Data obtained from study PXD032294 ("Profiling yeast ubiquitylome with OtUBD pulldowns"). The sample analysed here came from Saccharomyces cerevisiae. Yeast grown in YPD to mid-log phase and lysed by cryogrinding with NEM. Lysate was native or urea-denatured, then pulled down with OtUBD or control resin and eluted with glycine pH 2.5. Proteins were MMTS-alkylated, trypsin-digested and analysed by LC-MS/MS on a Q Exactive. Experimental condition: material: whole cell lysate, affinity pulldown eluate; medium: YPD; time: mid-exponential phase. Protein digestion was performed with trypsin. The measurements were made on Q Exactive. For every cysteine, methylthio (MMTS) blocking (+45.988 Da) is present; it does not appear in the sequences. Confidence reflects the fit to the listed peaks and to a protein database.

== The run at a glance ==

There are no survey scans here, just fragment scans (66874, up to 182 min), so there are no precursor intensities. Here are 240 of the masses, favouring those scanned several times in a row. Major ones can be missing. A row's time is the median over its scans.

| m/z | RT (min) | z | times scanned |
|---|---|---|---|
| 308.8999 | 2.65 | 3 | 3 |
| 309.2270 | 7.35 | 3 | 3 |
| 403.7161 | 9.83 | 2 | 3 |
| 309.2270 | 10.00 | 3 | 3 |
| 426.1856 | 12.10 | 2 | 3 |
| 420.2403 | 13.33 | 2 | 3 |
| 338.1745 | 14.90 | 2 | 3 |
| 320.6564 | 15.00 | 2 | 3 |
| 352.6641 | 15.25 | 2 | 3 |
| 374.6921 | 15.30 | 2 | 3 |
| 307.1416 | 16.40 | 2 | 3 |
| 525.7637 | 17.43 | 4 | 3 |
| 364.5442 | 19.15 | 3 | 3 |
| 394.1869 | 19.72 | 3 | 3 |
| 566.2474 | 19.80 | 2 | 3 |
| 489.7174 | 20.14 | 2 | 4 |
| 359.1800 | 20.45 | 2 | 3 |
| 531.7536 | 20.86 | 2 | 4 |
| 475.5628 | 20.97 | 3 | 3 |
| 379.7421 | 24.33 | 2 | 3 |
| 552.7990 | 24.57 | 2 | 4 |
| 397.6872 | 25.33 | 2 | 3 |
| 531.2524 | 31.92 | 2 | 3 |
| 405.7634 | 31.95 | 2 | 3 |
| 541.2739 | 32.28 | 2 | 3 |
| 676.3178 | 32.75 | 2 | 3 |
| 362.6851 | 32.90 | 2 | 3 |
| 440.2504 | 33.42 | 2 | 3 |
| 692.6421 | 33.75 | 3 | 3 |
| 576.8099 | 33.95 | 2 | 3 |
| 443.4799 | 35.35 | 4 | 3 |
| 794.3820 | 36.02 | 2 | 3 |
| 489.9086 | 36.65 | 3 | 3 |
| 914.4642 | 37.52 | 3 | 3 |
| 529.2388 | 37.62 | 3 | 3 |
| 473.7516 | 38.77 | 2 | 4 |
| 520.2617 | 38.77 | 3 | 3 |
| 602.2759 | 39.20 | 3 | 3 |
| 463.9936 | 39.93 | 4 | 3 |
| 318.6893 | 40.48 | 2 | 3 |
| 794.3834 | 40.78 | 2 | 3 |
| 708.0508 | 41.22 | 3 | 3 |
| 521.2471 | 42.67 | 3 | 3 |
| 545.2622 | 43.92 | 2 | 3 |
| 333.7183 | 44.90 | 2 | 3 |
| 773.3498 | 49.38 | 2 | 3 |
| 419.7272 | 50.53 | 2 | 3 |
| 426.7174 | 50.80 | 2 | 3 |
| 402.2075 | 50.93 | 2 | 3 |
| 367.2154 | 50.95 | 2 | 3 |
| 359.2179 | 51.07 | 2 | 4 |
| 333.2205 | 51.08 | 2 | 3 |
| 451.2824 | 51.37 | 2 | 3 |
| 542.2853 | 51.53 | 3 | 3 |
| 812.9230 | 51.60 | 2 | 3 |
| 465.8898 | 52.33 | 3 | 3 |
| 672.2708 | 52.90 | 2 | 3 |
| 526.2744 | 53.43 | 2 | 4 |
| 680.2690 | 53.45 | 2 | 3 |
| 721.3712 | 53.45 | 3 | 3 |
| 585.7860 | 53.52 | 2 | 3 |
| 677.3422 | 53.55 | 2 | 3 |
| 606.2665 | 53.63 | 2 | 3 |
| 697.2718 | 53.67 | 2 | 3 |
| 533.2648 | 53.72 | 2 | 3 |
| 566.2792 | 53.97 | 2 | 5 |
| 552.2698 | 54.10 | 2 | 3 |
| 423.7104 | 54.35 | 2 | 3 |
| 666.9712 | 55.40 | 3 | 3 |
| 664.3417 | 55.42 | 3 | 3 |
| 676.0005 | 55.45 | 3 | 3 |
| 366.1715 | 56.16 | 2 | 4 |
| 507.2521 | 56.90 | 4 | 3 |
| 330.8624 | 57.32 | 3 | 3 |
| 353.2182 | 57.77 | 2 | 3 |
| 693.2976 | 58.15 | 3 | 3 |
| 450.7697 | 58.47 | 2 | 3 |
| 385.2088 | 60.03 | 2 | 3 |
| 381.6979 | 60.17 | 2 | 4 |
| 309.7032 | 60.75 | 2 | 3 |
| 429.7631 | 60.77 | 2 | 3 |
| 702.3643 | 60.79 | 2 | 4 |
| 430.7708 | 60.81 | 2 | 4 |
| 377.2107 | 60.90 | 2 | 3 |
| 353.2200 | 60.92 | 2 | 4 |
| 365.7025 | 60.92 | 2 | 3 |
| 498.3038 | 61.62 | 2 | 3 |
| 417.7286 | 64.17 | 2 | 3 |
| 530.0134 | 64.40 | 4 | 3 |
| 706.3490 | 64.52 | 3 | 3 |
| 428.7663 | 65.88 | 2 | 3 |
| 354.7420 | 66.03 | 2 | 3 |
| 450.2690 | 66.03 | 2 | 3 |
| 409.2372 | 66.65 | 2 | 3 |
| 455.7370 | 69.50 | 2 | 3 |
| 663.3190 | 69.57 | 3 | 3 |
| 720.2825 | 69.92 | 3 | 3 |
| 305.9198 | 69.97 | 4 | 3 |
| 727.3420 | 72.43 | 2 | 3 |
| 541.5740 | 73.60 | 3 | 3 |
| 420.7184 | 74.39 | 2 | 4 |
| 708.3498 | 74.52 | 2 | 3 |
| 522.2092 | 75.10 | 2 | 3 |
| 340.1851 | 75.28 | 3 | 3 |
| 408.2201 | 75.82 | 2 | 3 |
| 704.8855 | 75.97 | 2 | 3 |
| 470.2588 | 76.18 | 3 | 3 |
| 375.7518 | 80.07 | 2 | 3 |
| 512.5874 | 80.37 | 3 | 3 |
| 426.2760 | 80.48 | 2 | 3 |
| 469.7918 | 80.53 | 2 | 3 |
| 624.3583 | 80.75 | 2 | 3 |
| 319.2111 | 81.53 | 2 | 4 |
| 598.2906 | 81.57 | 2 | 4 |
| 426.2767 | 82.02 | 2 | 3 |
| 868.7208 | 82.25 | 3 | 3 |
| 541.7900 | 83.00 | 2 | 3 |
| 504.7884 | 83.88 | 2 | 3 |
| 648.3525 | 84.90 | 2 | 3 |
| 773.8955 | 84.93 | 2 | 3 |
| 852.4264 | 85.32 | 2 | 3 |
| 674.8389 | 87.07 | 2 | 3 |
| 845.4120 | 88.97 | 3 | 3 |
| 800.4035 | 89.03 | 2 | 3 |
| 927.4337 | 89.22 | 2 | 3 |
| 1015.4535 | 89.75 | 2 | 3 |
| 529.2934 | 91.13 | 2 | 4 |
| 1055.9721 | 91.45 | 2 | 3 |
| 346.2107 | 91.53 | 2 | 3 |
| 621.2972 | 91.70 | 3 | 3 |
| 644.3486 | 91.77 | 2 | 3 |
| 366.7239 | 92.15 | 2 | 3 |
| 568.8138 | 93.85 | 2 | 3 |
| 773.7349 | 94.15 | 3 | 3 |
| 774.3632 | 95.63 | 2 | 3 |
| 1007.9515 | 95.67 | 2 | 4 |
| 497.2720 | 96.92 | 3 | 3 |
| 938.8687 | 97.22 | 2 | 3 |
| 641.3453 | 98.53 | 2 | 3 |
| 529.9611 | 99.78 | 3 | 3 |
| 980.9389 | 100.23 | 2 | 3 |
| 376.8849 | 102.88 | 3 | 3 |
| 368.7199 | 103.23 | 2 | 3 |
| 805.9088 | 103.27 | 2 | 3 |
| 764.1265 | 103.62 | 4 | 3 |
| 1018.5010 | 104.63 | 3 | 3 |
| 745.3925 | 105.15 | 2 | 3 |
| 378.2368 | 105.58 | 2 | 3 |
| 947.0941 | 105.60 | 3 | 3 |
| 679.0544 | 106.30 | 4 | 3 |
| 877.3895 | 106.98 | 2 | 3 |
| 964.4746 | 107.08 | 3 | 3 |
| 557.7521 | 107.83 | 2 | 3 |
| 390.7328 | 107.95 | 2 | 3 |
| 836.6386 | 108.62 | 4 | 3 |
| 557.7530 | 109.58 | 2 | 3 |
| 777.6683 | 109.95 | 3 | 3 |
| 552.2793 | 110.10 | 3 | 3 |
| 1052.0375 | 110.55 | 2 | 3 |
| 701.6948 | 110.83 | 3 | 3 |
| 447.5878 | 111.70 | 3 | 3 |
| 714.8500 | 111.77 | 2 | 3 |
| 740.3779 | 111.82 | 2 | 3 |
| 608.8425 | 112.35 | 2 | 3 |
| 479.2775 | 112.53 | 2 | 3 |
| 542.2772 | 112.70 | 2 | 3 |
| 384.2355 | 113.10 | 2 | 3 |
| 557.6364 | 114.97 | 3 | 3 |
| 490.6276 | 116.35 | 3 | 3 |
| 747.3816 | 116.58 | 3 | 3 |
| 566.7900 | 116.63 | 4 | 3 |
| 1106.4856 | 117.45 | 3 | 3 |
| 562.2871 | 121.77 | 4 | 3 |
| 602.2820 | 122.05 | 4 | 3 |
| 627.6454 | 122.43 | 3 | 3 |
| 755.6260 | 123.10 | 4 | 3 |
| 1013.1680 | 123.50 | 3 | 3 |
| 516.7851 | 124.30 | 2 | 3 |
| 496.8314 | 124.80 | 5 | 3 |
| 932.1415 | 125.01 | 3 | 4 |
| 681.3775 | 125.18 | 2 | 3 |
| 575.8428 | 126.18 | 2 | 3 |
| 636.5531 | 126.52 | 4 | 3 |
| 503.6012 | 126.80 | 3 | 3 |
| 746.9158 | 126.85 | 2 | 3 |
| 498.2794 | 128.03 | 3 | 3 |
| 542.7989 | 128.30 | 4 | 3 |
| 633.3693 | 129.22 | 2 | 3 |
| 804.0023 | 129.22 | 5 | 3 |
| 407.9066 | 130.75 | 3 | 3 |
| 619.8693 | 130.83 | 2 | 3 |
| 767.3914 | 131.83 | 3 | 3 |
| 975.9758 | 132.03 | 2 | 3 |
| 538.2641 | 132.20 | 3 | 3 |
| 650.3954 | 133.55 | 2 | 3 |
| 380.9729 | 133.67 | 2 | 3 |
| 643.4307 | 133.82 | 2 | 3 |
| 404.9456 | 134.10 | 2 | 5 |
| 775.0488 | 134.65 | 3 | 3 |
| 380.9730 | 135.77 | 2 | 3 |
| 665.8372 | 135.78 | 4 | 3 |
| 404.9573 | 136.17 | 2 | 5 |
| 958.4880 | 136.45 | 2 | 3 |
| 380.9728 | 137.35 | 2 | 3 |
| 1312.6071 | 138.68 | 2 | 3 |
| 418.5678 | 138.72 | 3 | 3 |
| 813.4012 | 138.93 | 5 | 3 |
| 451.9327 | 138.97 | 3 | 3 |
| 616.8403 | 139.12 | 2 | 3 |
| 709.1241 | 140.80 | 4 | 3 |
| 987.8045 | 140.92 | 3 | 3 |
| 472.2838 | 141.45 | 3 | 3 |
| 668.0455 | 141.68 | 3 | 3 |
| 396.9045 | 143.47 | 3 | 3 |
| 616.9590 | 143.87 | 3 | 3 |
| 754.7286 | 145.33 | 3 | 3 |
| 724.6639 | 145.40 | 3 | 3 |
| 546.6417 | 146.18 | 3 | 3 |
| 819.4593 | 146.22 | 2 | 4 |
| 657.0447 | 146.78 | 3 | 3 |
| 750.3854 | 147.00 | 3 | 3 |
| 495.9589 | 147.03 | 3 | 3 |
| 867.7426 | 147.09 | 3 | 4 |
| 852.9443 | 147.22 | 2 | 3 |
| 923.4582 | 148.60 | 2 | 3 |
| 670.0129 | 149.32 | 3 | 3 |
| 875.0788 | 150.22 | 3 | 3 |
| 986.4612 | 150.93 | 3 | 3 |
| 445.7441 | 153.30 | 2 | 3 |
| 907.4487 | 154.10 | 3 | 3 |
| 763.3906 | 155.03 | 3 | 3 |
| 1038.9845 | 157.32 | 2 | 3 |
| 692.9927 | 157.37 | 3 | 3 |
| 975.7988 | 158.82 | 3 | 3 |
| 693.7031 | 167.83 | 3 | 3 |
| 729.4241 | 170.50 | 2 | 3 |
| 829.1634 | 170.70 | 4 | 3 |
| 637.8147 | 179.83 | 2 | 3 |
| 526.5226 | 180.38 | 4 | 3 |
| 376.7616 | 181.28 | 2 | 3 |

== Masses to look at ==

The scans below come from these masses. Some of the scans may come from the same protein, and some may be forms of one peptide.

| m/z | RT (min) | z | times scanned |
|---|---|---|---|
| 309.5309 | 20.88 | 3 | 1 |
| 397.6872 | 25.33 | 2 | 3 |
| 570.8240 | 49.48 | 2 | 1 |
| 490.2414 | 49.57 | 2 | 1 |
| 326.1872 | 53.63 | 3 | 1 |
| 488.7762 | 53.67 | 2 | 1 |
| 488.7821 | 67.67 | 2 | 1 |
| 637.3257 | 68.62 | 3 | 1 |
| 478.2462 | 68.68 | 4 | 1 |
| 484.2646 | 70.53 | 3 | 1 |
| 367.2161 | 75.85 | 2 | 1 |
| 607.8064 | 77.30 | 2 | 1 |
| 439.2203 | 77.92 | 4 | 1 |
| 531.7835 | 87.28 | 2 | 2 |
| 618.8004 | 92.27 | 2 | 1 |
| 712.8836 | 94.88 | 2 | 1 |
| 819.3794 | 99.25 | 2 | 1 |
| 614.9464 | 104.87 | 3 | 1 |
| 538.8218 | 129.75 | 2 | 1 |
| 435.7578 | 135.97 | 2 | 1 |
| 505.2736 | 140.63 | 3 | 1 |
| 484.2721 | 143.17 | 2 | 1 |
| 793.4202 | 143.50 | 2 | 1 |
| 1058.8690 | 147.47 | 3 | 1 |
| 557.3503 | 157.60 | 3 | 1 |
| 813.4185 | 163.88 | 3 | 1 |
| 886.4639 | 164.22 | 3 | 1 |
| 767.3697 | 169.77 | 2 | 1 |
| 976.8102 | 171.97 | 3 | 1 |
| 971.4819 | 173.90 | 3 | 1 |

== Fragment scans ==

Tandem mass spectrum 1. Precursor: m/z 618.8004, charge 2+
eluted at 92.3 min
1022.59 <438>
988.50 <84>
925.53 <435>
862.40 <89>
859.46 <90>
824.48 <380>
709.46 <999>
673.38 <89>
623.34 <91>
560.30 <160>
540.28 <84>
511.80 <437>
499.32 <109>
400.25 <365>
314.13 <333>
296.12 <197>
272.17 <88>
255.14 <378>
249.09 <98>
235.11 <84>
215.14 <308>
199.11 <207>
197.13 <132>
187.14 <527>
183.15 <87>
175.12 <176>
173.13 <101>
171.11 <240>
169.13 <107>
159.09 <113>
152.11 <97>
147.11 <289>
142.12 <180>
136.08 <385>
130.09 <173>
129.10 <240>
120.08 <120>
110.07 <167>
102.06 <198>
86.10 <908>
Assignments: 147.11: y1 +K, 560.30: y5, 673.38: y6 +I, 859.46: y7 +W, 988.50: y8 +E, 249.09: b2 +M(ox)T, 129.10: y1-H2O, 130.09: y1-NH3, 314.13: b3-CH4SO, 86.10: Imm-L/I, 102.06: Imm-E, 159.09: Imm-W
Best match: M(ox)TEWIGNLEK
Confidence in the match: 0.99
Competing matches: nothing close
From: Exocyst complex component SEC6 (SEC6, P32844)
Apparently also in the isolation window: LTPTDPLVGPVK [z=2] - 215.14: b2, 400.25: y4, 499.32: y5, 709.46: y7, 824.48: y8, 925.53: y9, 1022.59: y10

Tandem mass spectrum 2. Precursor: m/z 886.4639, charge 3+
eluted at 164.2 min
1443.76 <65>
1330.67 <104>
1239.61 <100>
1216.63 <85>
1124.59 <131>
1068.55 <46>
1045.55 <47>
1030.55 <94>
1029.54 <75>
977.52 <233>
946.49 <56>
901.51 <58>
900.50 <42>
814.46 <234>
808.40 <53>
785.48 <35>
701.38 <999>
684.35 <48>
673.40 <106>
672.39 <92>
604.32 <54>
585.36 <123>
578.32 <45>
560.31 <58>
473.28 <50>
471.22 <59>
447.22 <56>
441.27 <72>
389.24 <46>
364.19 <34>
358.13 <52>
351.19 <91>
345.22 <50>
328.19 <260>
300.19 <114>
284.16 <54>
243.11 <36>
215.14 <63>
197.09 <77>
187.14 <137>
Assignments: 345.22: y3 +GIR, 473.28: y4 +Q, 604.32: y5 +M, 701.38: y6 +P, 351.19: y6^2, 814.46: y7 +I, 977.52: y8 +Y, 1124.59: y9 +F, 1239.61: y10 +D, 684.35: y11^2 +Q, 215.14: b2 +TL, 578.32: b5 +SYL, 284.16: b3-H2O, 447.22: b4-H2O, 560.31: b5-H2O, 673.40: b6-H2O, 946.49: b9-H2O, 1045.55: b10-H2O, 187.14: a2, 243.11: internal NQ, 358.13: internal NQD, 364.19: internal LSY, 471.22: internal LNQD
Best match: TLSYLLDGTVLNQDFYIPMQGIR
Confidence in the match: 0.99
Competing matches: nothing close
From: Alanine/arginine aminopeptidase (AAP1, P37898)

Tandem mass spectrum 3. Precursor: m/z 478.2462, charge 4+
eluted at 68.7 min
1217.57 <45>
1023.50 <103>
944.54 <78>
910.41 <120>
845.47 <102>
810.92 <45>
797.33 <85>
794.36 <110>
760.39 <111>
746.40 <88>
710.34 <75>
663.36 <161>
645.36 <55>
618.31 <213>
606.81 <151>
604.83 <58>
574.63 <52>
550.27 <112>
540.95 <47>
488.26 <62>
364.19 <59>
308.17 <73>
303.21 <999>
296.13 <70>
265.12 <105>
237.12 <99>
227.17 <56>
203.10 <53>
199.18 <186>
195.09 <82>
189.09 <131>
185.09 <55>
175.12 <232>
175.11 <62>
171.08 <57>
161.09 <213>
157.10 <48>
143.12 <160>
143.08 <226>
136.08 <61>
Assignments: 175.12: y1 +R, 303.21: y2 +K, 645.36: y6, 794.36: y7 +C, 550.27: y9^2 +YK(me), 606.81: y10^2 +I, 663.36: y11^2 +L, 488.26: y12^3 +H, 760.39: y13^2 +G, 810.92: y14^2 +T, 540.95: y14^3, 574.63: y15^3 +T, 189.09: b2 +ST, 171.08: b2-H2O, 161.09: a2, 175.11: internal TT-CO, 185.09: internal TT-H2O, 195.09: internal GH, 199.18: internal LI-CO, 203.10: internal TT, 227.17: internal LI, 296.13: internal TGH, 308.17: internal GHL, 136.08: Imm-Y
Best match: STTTGHLIYK(me)CGGIDKR
Confidence in the match: 0.90
Competing matches: nothing close
From: Elongation factor 1-alpha (TEF1, P02994)

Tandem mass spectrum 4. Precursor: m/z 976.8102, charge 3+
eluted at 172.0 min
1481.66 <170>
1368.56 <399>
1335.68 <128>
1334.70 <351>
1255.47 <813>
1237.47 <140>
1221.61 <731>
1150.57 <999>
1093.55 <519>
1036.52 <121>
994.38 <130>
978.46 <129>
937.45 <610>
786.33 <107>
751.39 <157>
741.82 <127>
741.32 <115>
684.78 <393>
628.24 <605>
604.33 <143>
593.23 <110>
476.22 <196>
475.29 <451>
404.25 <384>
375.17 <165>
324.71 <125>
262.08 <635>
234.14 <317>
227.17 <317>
Assignments: 234.14: y2 +SK, 404.25: y4 +GI, 475.29: y5 +A, 604.33: y6 +E, 751.39: y7 +F, 937.45: y9 +GE, 1036.52: y10 +V, 1093.55: y11 +G, 1150.57: y12 +G, 1221.61: y13 +A, 1334.70: y14 +I, 262.08: b2 +NM(ox), 375.17: b3 +I, 476.22: b4 +T, 1255.47: b12, 1368.56: b13 +I, 1237.47: b12-H2O, 227.17: internal IL
Best match: NM(ox)ITGTSQADCAILIIAGGVGEFEAGISK
Confidence in the match: 0.99
Competing matches: nothing close
From: Elongation factor 1-alpha (TEF1, P02994)

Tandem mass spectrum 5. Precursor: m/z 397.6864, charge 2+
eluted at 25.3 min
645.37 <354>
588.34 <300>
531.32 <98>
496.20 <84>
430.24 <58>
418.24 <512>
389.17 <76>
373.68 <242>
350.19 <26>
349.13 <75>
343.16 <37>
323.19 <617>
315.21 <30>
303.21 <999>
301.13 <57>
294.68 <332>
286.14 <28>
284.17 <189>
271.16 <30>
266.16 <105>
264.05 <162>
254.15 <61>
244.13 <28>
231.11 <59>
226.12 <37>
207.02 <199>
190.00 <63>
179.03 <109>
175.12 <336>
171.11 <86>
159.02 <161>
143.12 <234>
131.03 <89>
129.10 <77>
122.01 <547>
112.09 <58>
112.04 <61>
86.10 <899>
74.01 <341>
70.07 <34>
Relative to scan 3, the neutral mass is about 1115.60 Da lighter. Recurring here: scan 3's y1, y2 and y6.
Assignments: 175.12: y1 +R, 303.21: y2 +K, 418.24: y3 +D, 531.32: y4 +I, 266.16: y4^2, 588.34: y5 +G, 294.68: y5^2, 645.37: y6 +G, 323.19: y6^2, 207.02: b2 +CG, 264.05: b3 +G, 122.01: a1, 179.03: a2, 389.17: precursor-NH3^2, 143.12: internal GI-CO, 171.11: internal GI, 244.13: internal DK, 286.14: internal GID, 343.16: internal GGID, 86.10: Imm-L/I, 112.09: Imm-R-NH3
Best match: CGGIDKR
Confidence in the match: 0.99
Competing matches: nothing close
From: Elongation factor 1-alpha (TEF1, P02994)

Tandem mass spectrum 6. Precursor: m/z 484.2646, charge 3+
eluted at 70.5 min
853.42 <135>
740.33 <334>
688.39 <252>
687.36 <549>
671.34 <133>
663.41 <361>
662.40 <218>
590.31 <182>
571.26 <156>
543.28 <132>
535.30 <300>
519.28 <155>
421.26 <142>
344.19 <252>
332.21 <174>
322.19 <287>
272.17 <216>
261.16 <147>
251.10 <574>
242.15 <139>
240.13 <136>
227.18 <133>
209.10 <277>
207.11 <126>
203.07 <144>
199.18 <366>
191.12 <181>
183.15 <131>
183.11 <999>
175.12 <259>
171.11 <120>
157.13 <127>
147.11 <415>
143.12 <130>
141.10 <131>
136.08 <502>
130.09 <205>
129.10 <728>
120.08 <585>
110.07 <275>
Assignments: 147.11: y1 +K, 519.28: y5, 590.31: y6 +A, 687.36: y7 +P, 344.19: y7^2, 209.10: b2 +AH, 322.19: b3 +I, 421.26: b4 +V, 535.30: b5 +N, 129.10: y1-H2O, 130.09: y1-NH3, 240.13: internal PAA, 110.07: Imm-H
Best match: AHIVNLDPAAEATK via the M+1 peak
Confidence in the match: 0.99
Competing matches: nothing close
From: GPN-loop GTPase 3 (GPN3, Q06543)

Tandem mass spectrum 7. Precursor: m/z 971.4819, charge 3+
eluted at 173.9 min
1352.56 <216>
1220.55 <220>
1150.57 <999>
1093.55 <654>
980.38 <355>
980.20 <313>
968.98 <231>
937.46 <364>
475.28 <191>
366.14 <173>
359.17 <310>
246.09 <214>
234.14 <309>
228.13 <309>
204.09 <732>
Against scan 4, this peptide measures about 15.98 Da lighter. Recurring here: that scan's y2, y5, y9, y11 and y12. Moved by the same mass: that scan's b13 to 1352.56.
Assignments: 234.14: y2 +SK, 475.28: y5 +AGI, 937.46: y9, 1093.55: y11 +GV, 1150.57: y12 +G, 246.09: b2 +NM, 359.17: b3 +I, 1352.56: b13
Best match: NMITGTSQADCAILIIAGGVGEFEAGISK
Confidence in the match: 0.90
Competing matches: nothing close
From: Elongation factor 1-alpha (TEF1, P02994)

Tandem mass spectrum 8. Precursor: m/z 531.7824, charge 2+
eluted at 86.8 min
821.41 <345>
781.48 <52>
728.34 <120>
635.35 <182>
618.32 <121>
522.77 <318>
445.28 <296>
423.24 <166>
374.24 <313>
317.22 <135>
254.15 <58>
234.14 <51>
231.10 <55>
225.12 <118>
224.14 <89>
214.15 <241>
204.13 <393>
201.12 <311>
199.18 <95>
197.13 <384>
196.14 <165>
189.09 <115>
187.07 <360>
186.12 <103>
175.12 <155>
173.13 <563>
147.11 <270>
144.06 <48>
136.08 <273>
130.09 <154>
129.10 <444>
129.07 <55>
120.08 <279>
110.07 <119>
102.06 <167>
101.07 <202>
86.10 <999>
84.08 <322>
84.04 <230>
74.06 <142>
Assignments: -
Best match: no confident match

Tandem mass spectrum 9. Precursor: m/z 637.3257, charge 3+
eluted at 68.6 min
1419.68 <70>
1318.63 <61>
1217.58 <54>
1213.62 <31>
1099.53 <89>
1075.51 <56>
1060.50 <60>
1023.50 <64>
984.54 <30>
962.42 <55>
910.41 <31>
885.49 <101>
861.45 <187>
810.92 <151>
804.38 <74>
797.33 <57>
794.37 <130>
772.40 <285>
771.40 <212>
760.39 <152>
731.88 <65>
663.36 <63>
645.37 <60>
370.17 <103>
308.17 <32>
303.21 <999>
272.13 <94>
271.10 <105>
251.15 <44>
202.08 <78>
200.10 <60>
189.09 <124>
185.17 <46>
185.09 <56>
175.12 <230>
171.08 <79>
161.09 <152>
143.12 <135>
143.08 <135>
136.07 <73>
The same neutral mass as scan 3, at another charge and at about the same time. Shared peaks include scan 3's b2, y1, y2, y6, y7, y11^2, y13^2 and y14^2.
Assignments: 175.12: y1 +R, 303.21: y2 +K, 645.37: y6, 794.37: y7 +C, 1099.53: y9 +YK(me), 663.36: y11^2 +LI, 731.88: y12^2 +H, 760.39: y13^2 +G, 810.92: y14^2 +T, 861.45: y15^2 +T, 189.09: b2 +ST, 804.38: b15^2, 171.08: b2-H2O, 272.13: b3-H2O, 161.09: a2, 251.15: internal HL, 308.17: internal GHL, 136.07: Imm-Y
Best match: STTTGHLIYK(me)CGGIDKR
Confidence in the match: 0.85
Competing matches: nothing close
From: Elongation factor 1-alpha (TEF1, P02994)

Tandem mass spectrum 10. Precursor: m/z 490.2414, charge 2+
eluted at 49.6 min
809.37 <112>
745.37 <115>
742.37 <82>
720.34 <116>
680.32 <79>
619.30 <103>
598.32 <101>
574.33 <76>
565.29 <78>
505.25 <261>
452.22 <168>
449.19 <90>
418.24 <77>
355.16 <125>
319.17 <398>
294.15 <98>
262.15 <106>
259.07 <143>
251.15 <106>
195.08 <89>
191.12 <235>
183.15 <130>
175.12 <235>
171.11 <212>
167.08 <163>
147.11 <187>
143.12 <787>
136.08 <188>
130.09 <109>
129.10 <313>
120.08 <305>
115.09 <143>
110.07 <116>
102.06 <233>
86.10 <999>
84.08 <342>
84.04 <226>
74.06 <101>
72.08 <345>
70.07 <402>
Assignments: 147.11: y1 +K, 294.15: y2 +M(ox), 452.22: y4 +SA, 565.29: y5 +I, 680.32: y6 +D, 809.37: y7 +E, 171.11: b2 +GI, 129.10: y1-H2O, 130.09: y1-NH3, 745.37: y7-CH4SO, 143.12: a2, 84.04: Imm-E-H2O, 84.08: Imm-K-NH3, 86.10: Imm-L/I, 102.06: Imm-E
Best match: GIEDISAM(ox)K
Confidence in the match: 0.99
Competing matches: nothing close
From: Ribosomal RNA-processing protein 7 (RRP7, P25368)

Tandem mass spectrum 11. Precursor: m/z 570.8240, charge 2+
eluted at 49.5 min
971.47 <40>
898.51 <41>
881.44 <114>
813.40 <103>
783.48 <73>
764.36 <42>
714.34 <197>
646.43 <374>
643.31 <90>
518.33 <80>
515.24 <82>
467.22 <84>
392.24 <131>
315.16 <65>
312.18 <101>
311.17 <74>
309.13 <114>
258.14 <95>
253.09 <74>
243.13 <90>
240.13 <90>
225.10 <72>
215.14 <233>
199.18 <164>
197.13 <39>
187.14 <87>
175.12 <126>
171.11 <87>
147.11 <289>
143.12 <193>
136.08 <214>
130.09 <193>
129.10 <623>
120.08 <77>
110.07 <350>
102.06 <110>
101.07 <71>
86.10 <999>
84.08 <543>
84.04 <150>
Assignments: 147.11: y1 +K, 646.43: y5, 783.48: y6 +H, 392.24: y6^2, 898.51: y7 +D, 243.13: b2 +LE, 881.44: b7, 129.10: y1-H2O, 130.09: y1-NH3, 215.14: a2, 225.10: internal DH-CO, 253.09: internal DH, 84.04: Imm-E-H2O, 84.08: Imm-K-NH3, 86.10: Imm-L/I, 102.06: Imm-E, 110.07: Imm-H, 120.08: Imm-F
Best match: LEDHPK(me)FLK
Confidence in the match: 0.85
Competing matches: nothing close
From: Elongation factor 1-alpha (TEF1, P02994)

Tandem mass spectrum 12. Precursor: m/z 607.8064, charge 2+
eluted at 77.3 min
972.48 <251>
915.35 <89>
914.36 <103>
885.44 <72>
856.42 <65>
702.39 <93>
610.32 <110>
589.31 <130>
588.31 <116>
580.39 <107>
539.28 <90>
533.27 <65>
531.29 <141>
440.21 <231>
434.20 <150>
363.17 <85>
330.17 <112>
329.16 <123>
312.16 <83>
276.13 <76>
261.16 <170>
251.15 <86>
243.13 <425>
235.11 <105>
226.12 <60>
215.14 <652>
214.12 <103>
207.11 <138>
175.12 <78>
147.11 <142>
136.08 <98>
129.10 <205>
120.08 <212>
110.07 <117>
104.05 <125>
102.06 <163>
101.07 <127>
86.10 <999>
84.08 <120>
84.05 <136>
Assignments: 147.11: y1 +K, 972.48: y8, 243.13: b2 +LE, 330.17: b3 +S, 129.10: y1-H2O, 312.16: b3-H2O, 215.14: a2, 207.11: internal SF-CO, 235.11: internal SF, 84.05: Imm-E-H2O, 84.08: Imm-K-NH3, 86.10: Imm-L/I, 102.06: Imm-E, 120.08: Imm-F, 136.08: Imm-Y
Best match: LESFYNGKEK
Confidence in the match: 0.90
Competing matches: nothing close
From: DNA repair and recombination protein RAD26 (RAD26, P40352)

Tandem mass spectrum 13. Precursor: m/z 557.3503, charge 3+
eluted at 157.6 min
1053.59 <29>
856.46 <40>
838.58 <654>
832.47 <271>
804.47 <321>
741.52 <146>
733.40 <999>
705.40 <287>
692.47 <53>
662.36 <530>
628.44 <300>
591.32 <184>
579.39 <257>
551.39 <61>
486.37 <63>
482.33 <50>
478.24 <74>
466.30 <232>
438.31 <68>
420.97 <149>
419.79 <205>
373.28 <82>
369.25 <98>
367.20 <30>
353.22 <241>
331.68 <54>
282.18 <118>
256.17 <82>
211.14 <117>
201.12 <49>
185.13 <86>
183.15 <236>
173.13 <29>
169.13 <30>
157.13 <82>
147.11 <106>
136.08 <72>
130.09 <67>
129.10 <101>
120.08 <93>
Assignments: 147.11: y1 +K, 373.28: y3 +LI, 486.37: y4 +I, 628.44: y6 +AA, 741.52: y7 +I, 838.58: y8 +P, 419.79: y8^2, 478.24: b4, 591.32: b5 +L, 662.36: b6 +A, 331.68: b6^2, 733.40: b7 +A, 367.20: b7^2, 832.47: b8 +V, 129.10: y1-H2O, 130.09: y1-NH3, 705.40: a7, 804.47: a8, 157.13: internal LA-CO, 183.15: internal PI-CO, 185.13: internal LA, 211.14: internal PI, 256.17: internal LAA, 282.18: internal PIA, 353.22: internal PIAA, 369.25: internal IAAI, 466.30: internal PIAAI, 579.39: internal PIAAIL, 136.08: Imm-Y
Best match: RSAYLAAVPIAAILIK
Confidence in the match: 0.50
Competing matches: RSAYLAAVPLAAILIK (prob. 0.50)
From: Glucokinase-1 (GLK1, P17709) (or a close relative)

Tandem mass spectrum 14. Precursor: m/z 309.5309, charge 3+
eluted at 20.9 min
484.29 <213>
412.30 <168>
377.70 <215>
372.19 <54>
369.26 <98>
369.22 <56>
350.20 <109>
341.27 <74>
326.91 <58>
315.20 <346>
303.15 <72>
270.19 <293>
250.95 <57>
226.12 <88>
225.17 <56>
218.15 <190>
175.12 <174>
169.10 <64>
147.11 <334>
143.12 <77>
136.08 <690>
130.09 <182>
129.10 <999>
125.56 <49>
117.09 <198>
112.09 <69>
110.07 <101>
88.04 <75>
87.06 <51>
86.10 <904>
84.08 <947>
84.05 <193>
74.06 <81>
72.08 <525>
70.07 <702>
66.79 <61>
Assignments: 147.11: y1 +K, 74.06: y1^2, 218.15: y2 +A, 315.20: y3 +P, 270.19: b2 +RL, 369.26: b3 +V, 484.29: b4 +D, 129.10: y1-H2O, 130.09: y1-NH3, 341.27: a3, 169.10: internal PA, 70.07: Imm-P, 72.08: Imm-V, 84.08: Imm-K-NH3, 86.10: Imm-L/I, 88.04: Imm-D, 112.09: Imm-R-NH3
Best match: RLVDKPAK
Confidence in the match: 0.99
Competing matches: nothing close
From: Reduced viability upon starvation protein 161 (RVS161, P25343)

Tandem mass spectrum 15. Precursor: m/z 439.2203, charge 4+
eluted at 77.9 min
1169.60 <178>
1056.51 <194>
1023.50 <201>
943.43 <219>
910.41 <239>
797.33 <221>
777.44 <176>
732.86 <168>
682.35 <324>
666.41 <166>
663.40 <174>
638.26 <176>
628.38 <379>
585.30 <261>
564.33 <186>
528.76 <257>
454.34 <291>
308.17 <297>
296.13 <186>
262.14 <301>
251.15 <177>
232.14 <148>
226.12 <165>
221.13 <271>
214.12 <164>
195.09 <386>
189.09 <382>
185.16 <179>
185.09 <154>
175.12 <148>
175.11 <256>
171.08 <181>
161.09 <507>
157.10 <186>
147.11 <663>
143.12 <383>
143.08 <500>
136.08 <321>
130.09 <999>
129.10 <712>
Against scan 9, the neutral mass is about 156.10 Da lighter. The peaks in common include scan 9's b2. Shifted by that mass, divided by the ion's charge: scan 9's y2 to 147.11 (y1 here), y7 to 638.26 (y6 here), y9 to 943.43 (y8 here), y11^2 to 585.30 (y10^2 here), y13^2 to 682.35 (y12^2 here).
Assignments: 147.11: y1 +K, 262.14: y2 +D, 638.26: y6, 943.43: y8 +YK(me), 1056.51: y9 +I, 528.76: y9^2, 1169.60: y10 +L, 585.30: y10^2, 682.35: y12^2 +GH, 732.86: y13^2 +T, 189.09: b2 +ST, 129.10: y1-H2O, 130.09: y1-NH3, 171.08: b2-H2O, 161.09: a2, 195.09: internal GH, 251.15: internal HL, 296.13: internal TGH, 308.17: internal GHL, 136.08: Imm-Y
Best match: STTTGHLIYK(me)CGGIDK
Confidence in the match: 0.90
Competing matches: nothing close
From: Elongation factor 1-alpha (TEF1, P02994)

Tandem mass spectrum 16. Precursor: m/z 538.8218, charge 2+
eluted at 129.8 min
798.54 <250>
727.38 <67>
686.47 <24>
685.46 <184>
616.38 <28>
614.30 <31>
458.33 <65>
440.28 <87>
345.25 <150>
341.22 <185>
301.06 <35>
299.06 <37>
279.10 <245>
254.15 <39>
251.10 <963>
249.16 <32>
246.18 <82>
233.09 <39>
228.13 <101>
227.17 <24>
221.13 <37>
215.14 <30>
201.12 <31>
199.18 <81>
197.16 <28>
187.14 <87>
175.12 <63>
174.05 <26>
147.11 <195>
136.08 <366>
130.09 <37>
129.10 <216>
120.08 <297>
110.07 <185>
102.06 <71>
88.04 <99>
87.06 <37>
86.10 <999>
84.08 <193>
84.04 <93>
Assignments: 147.11: y1 +K, 246.18: y2 +V, 345.25: y3 +V, 458.33: y4 +I, 685.46: y6 +NL, 798.54: y7 +L, 279.10: b2 +DY, 129.10: y1-H2O, 130.09: y1-NH3, 88.04: a1, 251.10: a2, 199.18: internal LI-CO, 227.17: internal LI, 228.13: internal LN, 341.22: internal LNL, 440.28: internal NLIV, 84.08: Imm-K-NH3, 86.10: Imm-L/I, 87.06: Imm-N, 136.08: Imm-Y
Best match: DYLNLIVVK
Confidence in the match: 0.99
Competing matches: nothing close
From: Exocyst complex component SEC6 (SEC6, P32844)

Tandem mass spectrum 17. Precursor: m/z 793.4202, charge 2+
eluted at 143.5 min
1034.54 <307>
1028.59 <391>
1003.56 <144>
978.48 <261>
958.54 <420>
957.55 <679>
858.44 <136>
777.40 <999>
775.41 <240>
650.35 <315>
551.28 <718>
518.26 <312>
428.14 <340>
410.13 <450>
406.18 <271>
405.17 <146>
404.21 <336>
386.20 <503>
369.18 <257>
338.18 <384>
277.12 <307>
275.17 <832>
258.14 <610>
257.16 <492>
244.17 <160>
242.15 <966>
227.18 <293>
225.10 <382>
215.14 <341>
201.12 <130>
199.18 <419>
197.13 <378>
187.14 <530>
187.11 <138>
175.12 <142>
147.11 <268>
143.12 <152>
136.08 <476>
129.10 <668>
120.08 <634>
Assignments: -
Best match: no peptide assigned

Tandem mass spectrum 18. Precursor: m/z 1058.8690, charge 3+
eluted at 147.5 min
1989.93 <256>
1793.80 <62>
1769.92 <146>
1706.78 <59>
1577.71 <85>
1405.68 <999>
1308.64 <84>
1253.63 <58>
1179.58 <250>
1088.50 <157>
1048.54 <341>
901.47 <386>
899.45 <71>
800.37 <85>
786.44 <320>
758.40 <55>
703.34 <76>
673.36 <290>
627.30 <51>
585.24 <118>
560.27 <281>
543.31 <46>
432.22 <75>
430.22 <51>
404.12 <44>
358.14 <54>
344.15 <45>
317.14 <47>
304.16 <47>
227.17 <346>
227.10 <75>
Assignments: -
Best match: no peptide assigned

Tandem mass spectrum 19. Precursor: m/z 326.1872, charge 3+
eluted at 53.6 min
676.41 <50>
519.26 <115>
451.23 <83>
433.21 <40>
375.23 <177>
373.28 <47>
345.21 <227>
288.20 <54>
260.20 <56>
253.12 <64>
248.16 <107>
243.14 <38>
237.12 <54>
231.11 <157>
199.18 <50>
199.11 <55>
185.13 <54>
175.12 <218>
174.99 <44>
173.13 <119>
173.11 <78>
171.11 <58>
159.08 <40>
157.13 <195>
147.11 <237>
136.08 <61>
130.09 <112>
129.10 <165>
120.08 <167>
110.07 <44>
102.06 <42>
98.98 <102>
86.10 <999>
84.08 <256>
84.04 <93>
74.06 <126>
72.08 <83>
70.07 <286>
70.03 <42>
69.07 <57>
Assignments: 147.11: y1 +K, 74.06: y1^2, 248.16: y2 +T, 345.21: y3 +P, 173.11: y3^2, 243.14: b2 +NK, 519.26: b4 +FE, 129.10: y1-H2O, 130.09: y1-NH3, 171.11: internal PT-CO, 199.11: internal PT, 70.07: Imm-P, 84.04: Imm-E-H2O, 84.08: Imm-K-NH3, 86.10: Imm-L/I, 102.06: Imm-E, 120.08: Imm-F
Best match: NKFEIPTK
Confidence in the match: 0.98
Competing matches: nothing close
From: Ribosome assembly factor MRT4 (MRT4, P33201)

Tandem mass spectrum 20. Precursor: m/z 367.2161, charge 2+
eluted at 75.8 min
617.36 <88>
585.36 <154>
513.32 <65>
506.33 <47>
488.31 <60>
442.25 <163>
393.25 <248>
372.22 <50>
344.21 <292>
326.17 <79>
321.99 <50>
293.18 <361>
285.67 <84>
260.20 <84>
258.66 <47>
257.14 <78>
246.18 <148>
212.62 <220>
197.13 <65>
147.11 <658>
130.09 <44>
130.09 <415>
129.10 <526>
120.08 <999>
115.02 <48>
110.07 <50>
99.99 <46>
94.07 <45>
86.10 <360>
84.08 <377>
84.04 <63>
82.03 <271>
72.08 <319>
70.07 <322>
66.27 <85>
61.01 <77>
Assignments: -
Best match: none found

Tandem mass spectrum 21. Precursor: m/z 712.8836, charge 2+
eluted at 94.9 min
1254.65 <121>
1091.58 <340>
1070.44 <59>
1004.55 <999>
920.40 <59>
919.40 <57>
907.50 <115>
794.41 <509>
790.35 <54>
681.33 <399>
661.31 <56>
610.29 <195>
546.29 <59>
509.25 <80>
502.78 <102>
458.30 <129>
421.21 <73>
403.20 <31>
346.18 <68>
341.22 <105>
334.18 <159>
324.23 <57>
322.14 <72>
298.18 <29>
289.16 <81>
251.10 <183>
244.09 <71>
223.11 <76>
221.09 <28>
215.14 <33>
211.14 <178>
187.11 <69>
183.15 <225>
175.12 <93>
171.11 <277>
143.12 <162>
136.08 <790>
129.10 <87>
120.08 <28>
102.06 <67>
Assignments: 175.12: y1 +R, 346.18: y3 +GN, 509.25: y4 +Y, 610.29: y5 +T, 681.33: y6 +A, 794.41: y7 +I, 907.50: y8 +I, 1004.55: y9 +P, 502.78: y9^2, 1091.58: y10 +S, 546.29: y10^2, 1254.65: y11 +Y, 171.11: b2 +VA, 334.18: b3 +Y, 421.21: b4 +S, 403.20: b4-H2O, 143.12: a2, 183.15: internal PI-CO, 211.14: internal PI, 221.09: internal YG, 223.11: internal YS-CO, 251.10: internal YS, 298.18: internal SPI, 322.14: internal AYS, 324.23: internal PII, 136.08: Imm-Y
Best match: VAYSPIIATYGNR
Confidence in the match: 0.99
Competing matches: nothing close
From: Signal recognition particle subunit SRP68 (SRP68, P38687)

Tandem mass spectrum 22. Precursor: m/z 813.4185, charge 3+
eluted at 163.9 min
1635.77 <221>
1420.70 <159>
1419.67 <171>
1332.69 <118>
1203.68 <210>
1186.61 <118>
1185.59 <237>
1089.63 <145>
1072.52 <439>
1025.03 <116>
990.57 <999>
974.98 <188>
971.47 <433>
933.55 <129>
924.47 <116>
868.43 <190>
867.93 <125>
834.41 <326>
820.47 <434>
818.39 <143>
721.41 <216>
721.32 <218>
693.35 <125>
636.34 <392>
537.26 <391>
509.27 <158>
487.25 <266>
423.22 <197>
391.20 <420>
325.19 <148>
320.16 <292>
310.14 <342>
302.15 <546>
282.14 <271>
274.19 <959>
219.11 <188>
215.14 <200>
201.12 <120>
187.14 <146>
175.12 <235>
Assignments: 175.12: y1 +R, 274.19: y2 +V, 721.32: y6, 834.41: y7 +L, 971.47: y8 +H, 1072.52: y9 +T, 1185.59: y10 +L, 1635.77: y14, 818.39: y14^2, 867.93: y15^2 +V, 924.47: y16^2 +L, 974.98: y17^2 +T, 320.16: b3 +ATF, 391.20: b4 +A, 302.15: b3-H2O, 187.14: internal TL-CO, 201.12: internal VT, 215.14: internal TL, 219.11: internal FA, 868.43: y15^2 iso1
Best match: ATFAVTLVSESFLTHLSNMDVR
Confidence in the match: 0.99
Competing matches: nothing close
From: Alanine/arginine aminopeptidase (AAP1, P37898)

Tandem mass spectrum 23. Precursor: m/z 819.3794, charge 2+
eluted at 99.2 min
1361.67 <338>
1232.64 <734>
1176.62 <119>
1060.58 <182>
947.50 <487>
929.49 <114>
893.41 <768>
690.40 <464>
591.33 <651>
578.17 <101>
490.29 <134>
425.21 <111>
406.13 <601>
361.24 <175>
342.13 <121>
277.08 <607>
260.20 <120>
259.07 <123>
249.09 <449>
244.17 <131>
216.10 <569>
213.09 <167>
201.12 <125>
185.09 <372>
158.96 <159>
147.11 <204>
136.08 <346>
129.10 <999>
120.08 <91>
Assignments: 147.11: y1 +K, 260.20: y2 +L, 361.24: y3 +T, 490.29: y4 +E, 591.33: y5 +T, 690.40: y6 +V, 947.50: y8 +EQ, 1060.58: y9 +L, 1232.64: y11 +GD, 1361.67: y12 +E, 277.08: b2 +M(ox)E, 406.13: b3 +E, 578.17: b5 +GD, 129.10: y1-H2O, 929.49: y8-H2O, 213.09: b2-CH4SO, 259.07: b2-H2O, 342.13: b3-CH4SO, 249.09: a2, 201.12: internal VT
Best match: M(ox)EEGDLEQVTETLK
Confidence in the match: 0.99
Competing matches: nothing close
From: Glucosamine 6-phosphate N-acetyltransferase (GNA1, P43577)

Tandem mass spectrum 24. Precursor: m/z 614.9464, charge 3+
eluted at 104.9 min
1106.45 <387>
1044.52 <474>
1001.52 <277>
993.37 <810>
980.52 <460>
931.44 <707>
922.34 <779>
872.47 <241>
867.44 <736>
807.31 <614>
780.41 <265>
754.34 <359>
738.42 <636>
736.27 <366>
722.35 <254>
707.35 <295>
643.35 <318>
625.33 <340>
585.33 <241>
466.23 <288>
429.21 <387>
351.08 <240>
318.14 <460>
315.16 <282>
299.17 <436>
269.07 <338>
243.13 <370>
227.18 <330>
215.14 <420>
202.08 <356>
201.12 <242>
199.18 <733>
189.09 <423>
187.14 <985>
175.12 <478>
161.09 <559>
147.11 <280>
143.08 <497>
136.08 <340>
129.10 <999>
Assignments: 175.12: y1 +R, 707.35: y6, 931.44: y8 +SH, 466.23: y8^2, 1044.52: y9 +I, 754.34: y13^2, 189.09: b2 +ST, 643.35: y6-CH4SO, 780.41: y7-CH4SO, 867.44: y8-CH4SO, 980.52: y9-CH4SO, 722.35: y13-CH4SO^2, 318.14: b3-H2O, 161.09: a2, 315.16: internal NSI, 351.08: internal CNS
Best match: STFCNSIISHM(ox)QTVGR
Confidence in the match: 0.90
Competing matches: nothing close
From: GPN-loop GTPase 3 (GPN3, Q06543)

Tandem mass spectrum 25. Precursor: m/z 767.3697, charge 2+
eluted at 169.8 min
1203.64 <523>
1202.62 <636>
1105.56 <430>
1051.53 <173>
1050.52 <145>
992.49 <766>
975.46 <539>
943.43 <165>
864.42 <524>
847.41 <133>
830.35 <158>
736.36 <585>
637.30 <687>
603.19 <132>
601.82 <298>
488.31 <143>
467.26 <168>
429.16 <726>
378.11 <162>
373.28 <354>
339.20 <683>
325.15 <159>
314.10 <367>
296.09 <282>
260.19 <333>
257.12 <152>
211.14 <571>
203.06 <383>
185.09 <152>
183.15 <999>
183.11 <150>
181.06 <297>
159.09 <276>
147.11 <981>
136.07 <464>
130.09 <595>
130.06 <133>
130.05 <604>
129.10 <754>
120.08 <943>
Assignments: 147.11: y1 +K, 260.19: y2 +I, 373.28: y3 +L, 488.31: y4 +D, 637.30: y5 +C, 736.36: y6 +V, 864.42: y7 +Q, 992.49: y8 +Q, 1105.56: y9 +L, 1202.62: y10 +P, 601.82: y10^2, 130.05: b1 +(ac)-S, 429.16: b4 +SDP, 129.10: y1-H2O, 130.09: y1-NH3, 847.41: y7-NH3, 975.46: y8-NH3, 314.10: b3-H2O, 183.15: internal PL-CO, 203.06: internal SD, 211.14: internal PL, 257.12: internal QQ, 339.20: internal PLQ, 378.11: internal CDL, 467.26: internal PLQQ
Best match: (ac)-SSDPLQQVCDLIK
Confidence in the match: 0.99
Competing matches: nothing close
From: Exocyst complex component SEC6 (SEC6, P32844)

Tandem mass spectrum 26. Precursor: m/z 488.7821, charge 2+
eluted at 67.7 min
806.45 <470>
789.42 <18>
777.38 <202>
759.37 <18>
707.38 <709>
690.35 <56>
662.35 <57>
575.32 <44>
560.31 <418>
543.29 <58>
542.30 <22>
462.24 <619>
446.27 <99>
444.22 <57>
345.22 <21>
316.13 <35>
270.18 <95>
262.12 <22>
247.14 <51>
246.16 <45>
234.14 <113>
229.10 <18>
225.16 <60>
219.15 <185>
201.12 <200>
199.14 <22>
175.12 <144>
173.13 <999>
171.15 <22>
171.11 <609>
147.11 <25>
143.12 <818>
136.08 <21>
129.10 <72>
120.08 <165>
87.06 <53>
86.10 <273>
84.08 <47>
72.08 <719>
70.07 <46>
Assignments: 175.12: y1 +R, 246.16: y2 +A, 345.22: y3 +V, 446.27: y4 +T, 560.31: y5 +N, 707.38: y6 +F, 806.45: y7 +V, 171.11: b2 +AV, 270.18: b3 +V, 542.30: y5-H2O, 543.29: y5-NH3, 690.35: y6-NH3, 789.42: y7-NH3, 143.12: a2, 171.15: internal VV-CO, 173.13: internal TV-CO, 199.14: internal VV, 201.12: internal TV, 219.15: internal VF-CO, 247.14: internal VF, 262.12: internal FN, 462.24: internal VFNT, 72.08: Imm-V, 87.06: Imm-N, 120.08: Imm-F
Best match: AVVFNTVAR
Confidence in the match: 0.99
Competing matches: nothing close
From: Alanine/arginine aminopeptidase (AAP1, P37898)

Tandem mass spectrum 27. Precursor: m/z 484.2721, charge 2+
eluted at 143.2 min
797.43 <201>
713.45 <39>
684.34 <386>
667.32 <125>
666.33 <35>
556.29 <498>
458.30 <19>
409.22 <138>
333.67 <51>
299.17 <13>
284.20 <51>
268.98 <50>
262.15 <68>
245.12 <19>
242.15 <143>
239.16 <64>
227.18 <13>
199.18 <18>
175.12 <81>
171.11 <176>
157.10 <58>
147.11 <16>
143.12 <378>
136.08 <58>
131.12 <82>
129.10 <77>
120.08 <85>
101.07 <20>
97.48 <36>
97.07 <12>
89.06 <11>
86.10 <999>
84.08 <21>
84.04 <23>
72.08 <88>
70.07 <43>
Assignments: 175.12: y1 +R, 262.15: y2 +S, 409.22: y3 +F, 556.29: y4 +F, 684.34: y5 +Q, 797.43: y6 +L, 171.11: b2 +GL, 284.20: b3 +L, 245.12: y2-NH3, 666.33: y5-H2O, 667.32: y5-NH3, 333.67: y5-H2O^2, 143.12: a2, 199.18: internal LL-CO, 227.18: internal LL, 242.15: internal LQ, 84.04: Imm-Q-NH3, 86.10: Imm-L/I, 101.07: Imm-Q, 120.08: Imm-F
Best match: GLLQFFSR
Confidence in the match: 0.99
Competing matches: nothing close
From: YAP1-binding protein 2 (YBP2, P53169)

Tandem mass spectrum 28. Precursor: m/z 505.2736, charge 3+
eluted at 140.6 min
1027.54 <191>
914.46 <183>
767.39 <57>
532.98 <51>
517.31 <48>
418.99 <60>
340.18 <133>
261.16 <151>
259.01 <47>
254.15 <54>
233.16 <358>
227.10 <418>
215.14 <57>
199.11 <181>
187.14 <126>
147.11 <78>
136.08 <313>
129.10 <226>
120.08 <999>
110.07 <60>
Assignments: 147.11: y1 +K, 517.31: y4 +VDR, 767.39: y6 +SY, 914.46: y7 +F, 1027.54: y8 +I, 261.16: b2 +FL, 129.10: y1-H2O, 233.16: a2, 199.11: internal PE-CO, 227.10: internal PE, 340.18: internal LPE, 120.08: Imm-F, 136.08: Imm-Y
Best match: FLPEIFSYVDRK
Confidence in the match: 0.99
Competing matches: nothing close
From: General amino-acid permease GAP1 (GAP1, P19145)

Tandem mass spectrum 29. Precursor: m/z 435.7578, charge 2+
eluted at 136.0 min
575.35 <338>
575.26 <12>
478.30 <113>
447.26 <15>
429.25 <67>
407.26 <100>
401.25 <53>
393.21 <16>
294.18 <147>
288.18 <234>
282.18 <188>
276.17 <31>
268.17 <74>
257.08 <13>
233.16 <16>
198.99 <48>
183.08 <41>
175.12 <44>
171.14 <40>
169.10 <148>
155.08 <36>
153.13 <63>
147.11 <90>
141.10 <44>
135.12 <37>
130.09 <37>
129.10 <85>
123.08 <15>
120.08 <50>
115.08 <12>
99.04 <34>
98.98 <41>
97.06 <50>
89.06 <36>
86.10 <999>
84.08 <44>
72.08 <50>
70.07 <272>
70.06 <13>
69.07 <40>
Assignments: 147.11: y1 +K, 294.18: y2 +F, 407.26: y3 +L, 478.30: y4 +A, 575.35: y5 +P, 288.18: y5^2, 183.08: b2 +(pyro)-QA, 393.21: b4 +IP, 129.10: y1-H2O, 130.09: y1-NH3, 276.17: y2-H2O, 155.08: a2, 268.17: a3, 141.10: internal PA-CO, 169.10: internal PA, 282.18: internal AIP, 429.25: internal PALF, 70.07: Imm-P, 84.08: Imm-K-NH3, 86.10: Imm-L/I, 120.08: Imm-F
Best match: (pyro)-QAIPALFK
Confidence in the match: 0.99
Competing matches: nothing close
From: Alanine/arginine aminopeptidase (AAP1, P37898)

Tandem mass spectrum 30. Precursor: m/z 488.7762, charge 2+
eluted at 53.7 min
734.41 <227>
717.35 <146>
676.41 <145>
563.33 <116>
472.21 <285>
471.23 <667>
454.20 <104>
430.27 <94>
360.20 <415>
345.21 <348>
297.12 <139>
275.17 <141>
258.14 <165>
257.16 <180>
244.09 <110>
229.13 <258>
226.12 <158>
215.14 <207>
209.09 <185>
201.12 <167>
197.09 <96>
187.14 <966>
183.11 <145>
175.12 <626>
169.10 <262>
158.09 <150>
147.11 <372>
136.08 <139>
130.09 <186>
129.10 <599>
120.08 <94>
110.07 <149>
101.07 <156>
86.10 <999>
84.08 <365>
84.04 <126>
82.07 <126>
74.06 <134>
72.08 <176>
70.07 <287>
Assignments: 147.11: y1 +K, 345.21: y3 +PT, 734.41: y6 +FEI, 129.10: y1-H2O, 130.09: y1-NH3, 226.12: b2-NH3, 70.07: Imm-P, 74.06: Imm-T, 84.04: Imm-E-H2O, 84.08: Imm-K-NH3, 86.10: Imm-L/I, 120.08: Imm-F
Best match: NKFEIPTK
Confidence in the match: 0.90
Competing matches: nothing close
From: Ribosome assembly factor MRT4 (MRT4, P33201)

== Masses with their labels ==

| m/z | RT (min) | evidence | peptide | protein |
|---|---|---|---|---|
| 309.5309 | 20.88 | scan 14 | RLVDKPAK | RVS161 |
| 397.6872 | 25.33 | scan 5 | CGGIDKR | TEF1 |
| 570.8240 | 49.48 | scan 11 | LEDHPK(me)FLK | TEF1 |
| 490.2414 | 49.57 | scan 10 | GIEDISAM(ox)K | RRP7 |
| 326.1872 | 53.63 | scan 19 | NKFEIPTK | MRT4 |
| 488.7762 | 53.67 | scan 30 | NKFEIPTK | MRT4 |
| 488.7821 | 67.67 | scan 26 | AVVFNTVAR | AAP1 |
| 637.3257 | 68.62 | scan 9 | STTTGHLIYK(me)CGGIDKR | TEF1 |
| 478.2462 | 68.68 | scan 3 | STTTGHLIYK(me)CGGIDKR | TEF1 |
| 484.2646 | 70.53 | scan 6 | AHIVNLDPAAEATK via the M+1 peak | GPN3 |
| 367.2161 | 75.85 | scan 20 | no label | - |
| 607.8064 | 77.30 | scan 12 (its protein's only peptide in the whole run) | LESFYNGKEK | RAD26 (rests on one peptide) |
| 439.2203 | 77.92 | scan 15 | STTTGHLIYK(me)CGGIDK | TEF1 |
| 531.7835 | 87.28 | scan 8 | no label | - |
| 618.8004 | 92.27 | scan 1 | M(ox)TEWIGNLEK | SEC6 |
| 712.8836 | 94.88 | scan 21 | VAYSPIIATYGNR | SRP68 |
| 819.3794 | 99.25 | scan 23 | M(ox)EEGDLEQVTETLK | GNA1 |
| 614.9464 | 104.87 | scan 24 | STFCNSIISHM(ox)QTVGR | GPN3 |
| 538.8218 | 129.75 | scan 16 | DYLNLIVVK | SEC6 |
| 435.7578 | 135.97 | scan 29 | (pyro)-QAIPALFK | AAP1 |
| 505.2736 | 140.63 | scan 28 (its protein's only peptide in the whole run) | FLPEIFSYVDRK | GAP1 (rests on one peptide) |
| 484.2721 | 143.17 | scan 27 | GLLQFFSR | YBP2 |
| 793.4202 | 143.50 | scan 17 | no label | - |
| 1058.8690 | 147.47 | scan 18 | no label | - |
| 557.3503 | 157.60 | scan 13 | RSAYLAAVPIAAILIK (I or L uncertain) | GLK1 (or a close relative) |
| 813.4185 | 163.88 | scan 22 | ATFAVTLVSESFLTHLSNMDVR | AAP1 |
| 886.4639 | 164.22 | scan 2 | TLSYLLDGTVLNQDFYIPMQGIR | AAP1 |
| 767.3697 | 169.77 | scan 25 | (ac)-SSDPLQQVCDLIK | SEC6 |
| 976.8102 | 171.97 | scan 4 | NM(ox)ITGTSQADCAILIIAGGVGEFEAGISK | TEF1 |
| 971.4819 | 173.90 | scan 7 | NMITGTSQADCAILIIAGGVGEFEAGISK | TEF1 |

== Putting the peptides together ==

- Scans 1, 16 and 25: 3 peptides of Exocyst complex component SEC6 (SEC6, P32844). These scans cover residues 2-14 and 421-439 of its 805 residues.
- Scans 2, 22, 26 and 29: 4 peptides of Alanine/arginine aminopeptidase (AAP1, P37898). These scans cover residues 150-171, 677-693 and 735-757 of its 856 residues.
- Scans 3, 4, 5, 7, 9, 11 and 15: 5 peptides of Elongation factor 1-alpha (TEF1, P02994). These scans cover residues 21-37, 101-129 and 385-393 of its 458 residues.
- Scans 6 and 24: 2 peptides of GPN-loop GTPase 3 (GPN3, Q06543). These scans cover residues 17-32 and 34-47 of its 272 residues.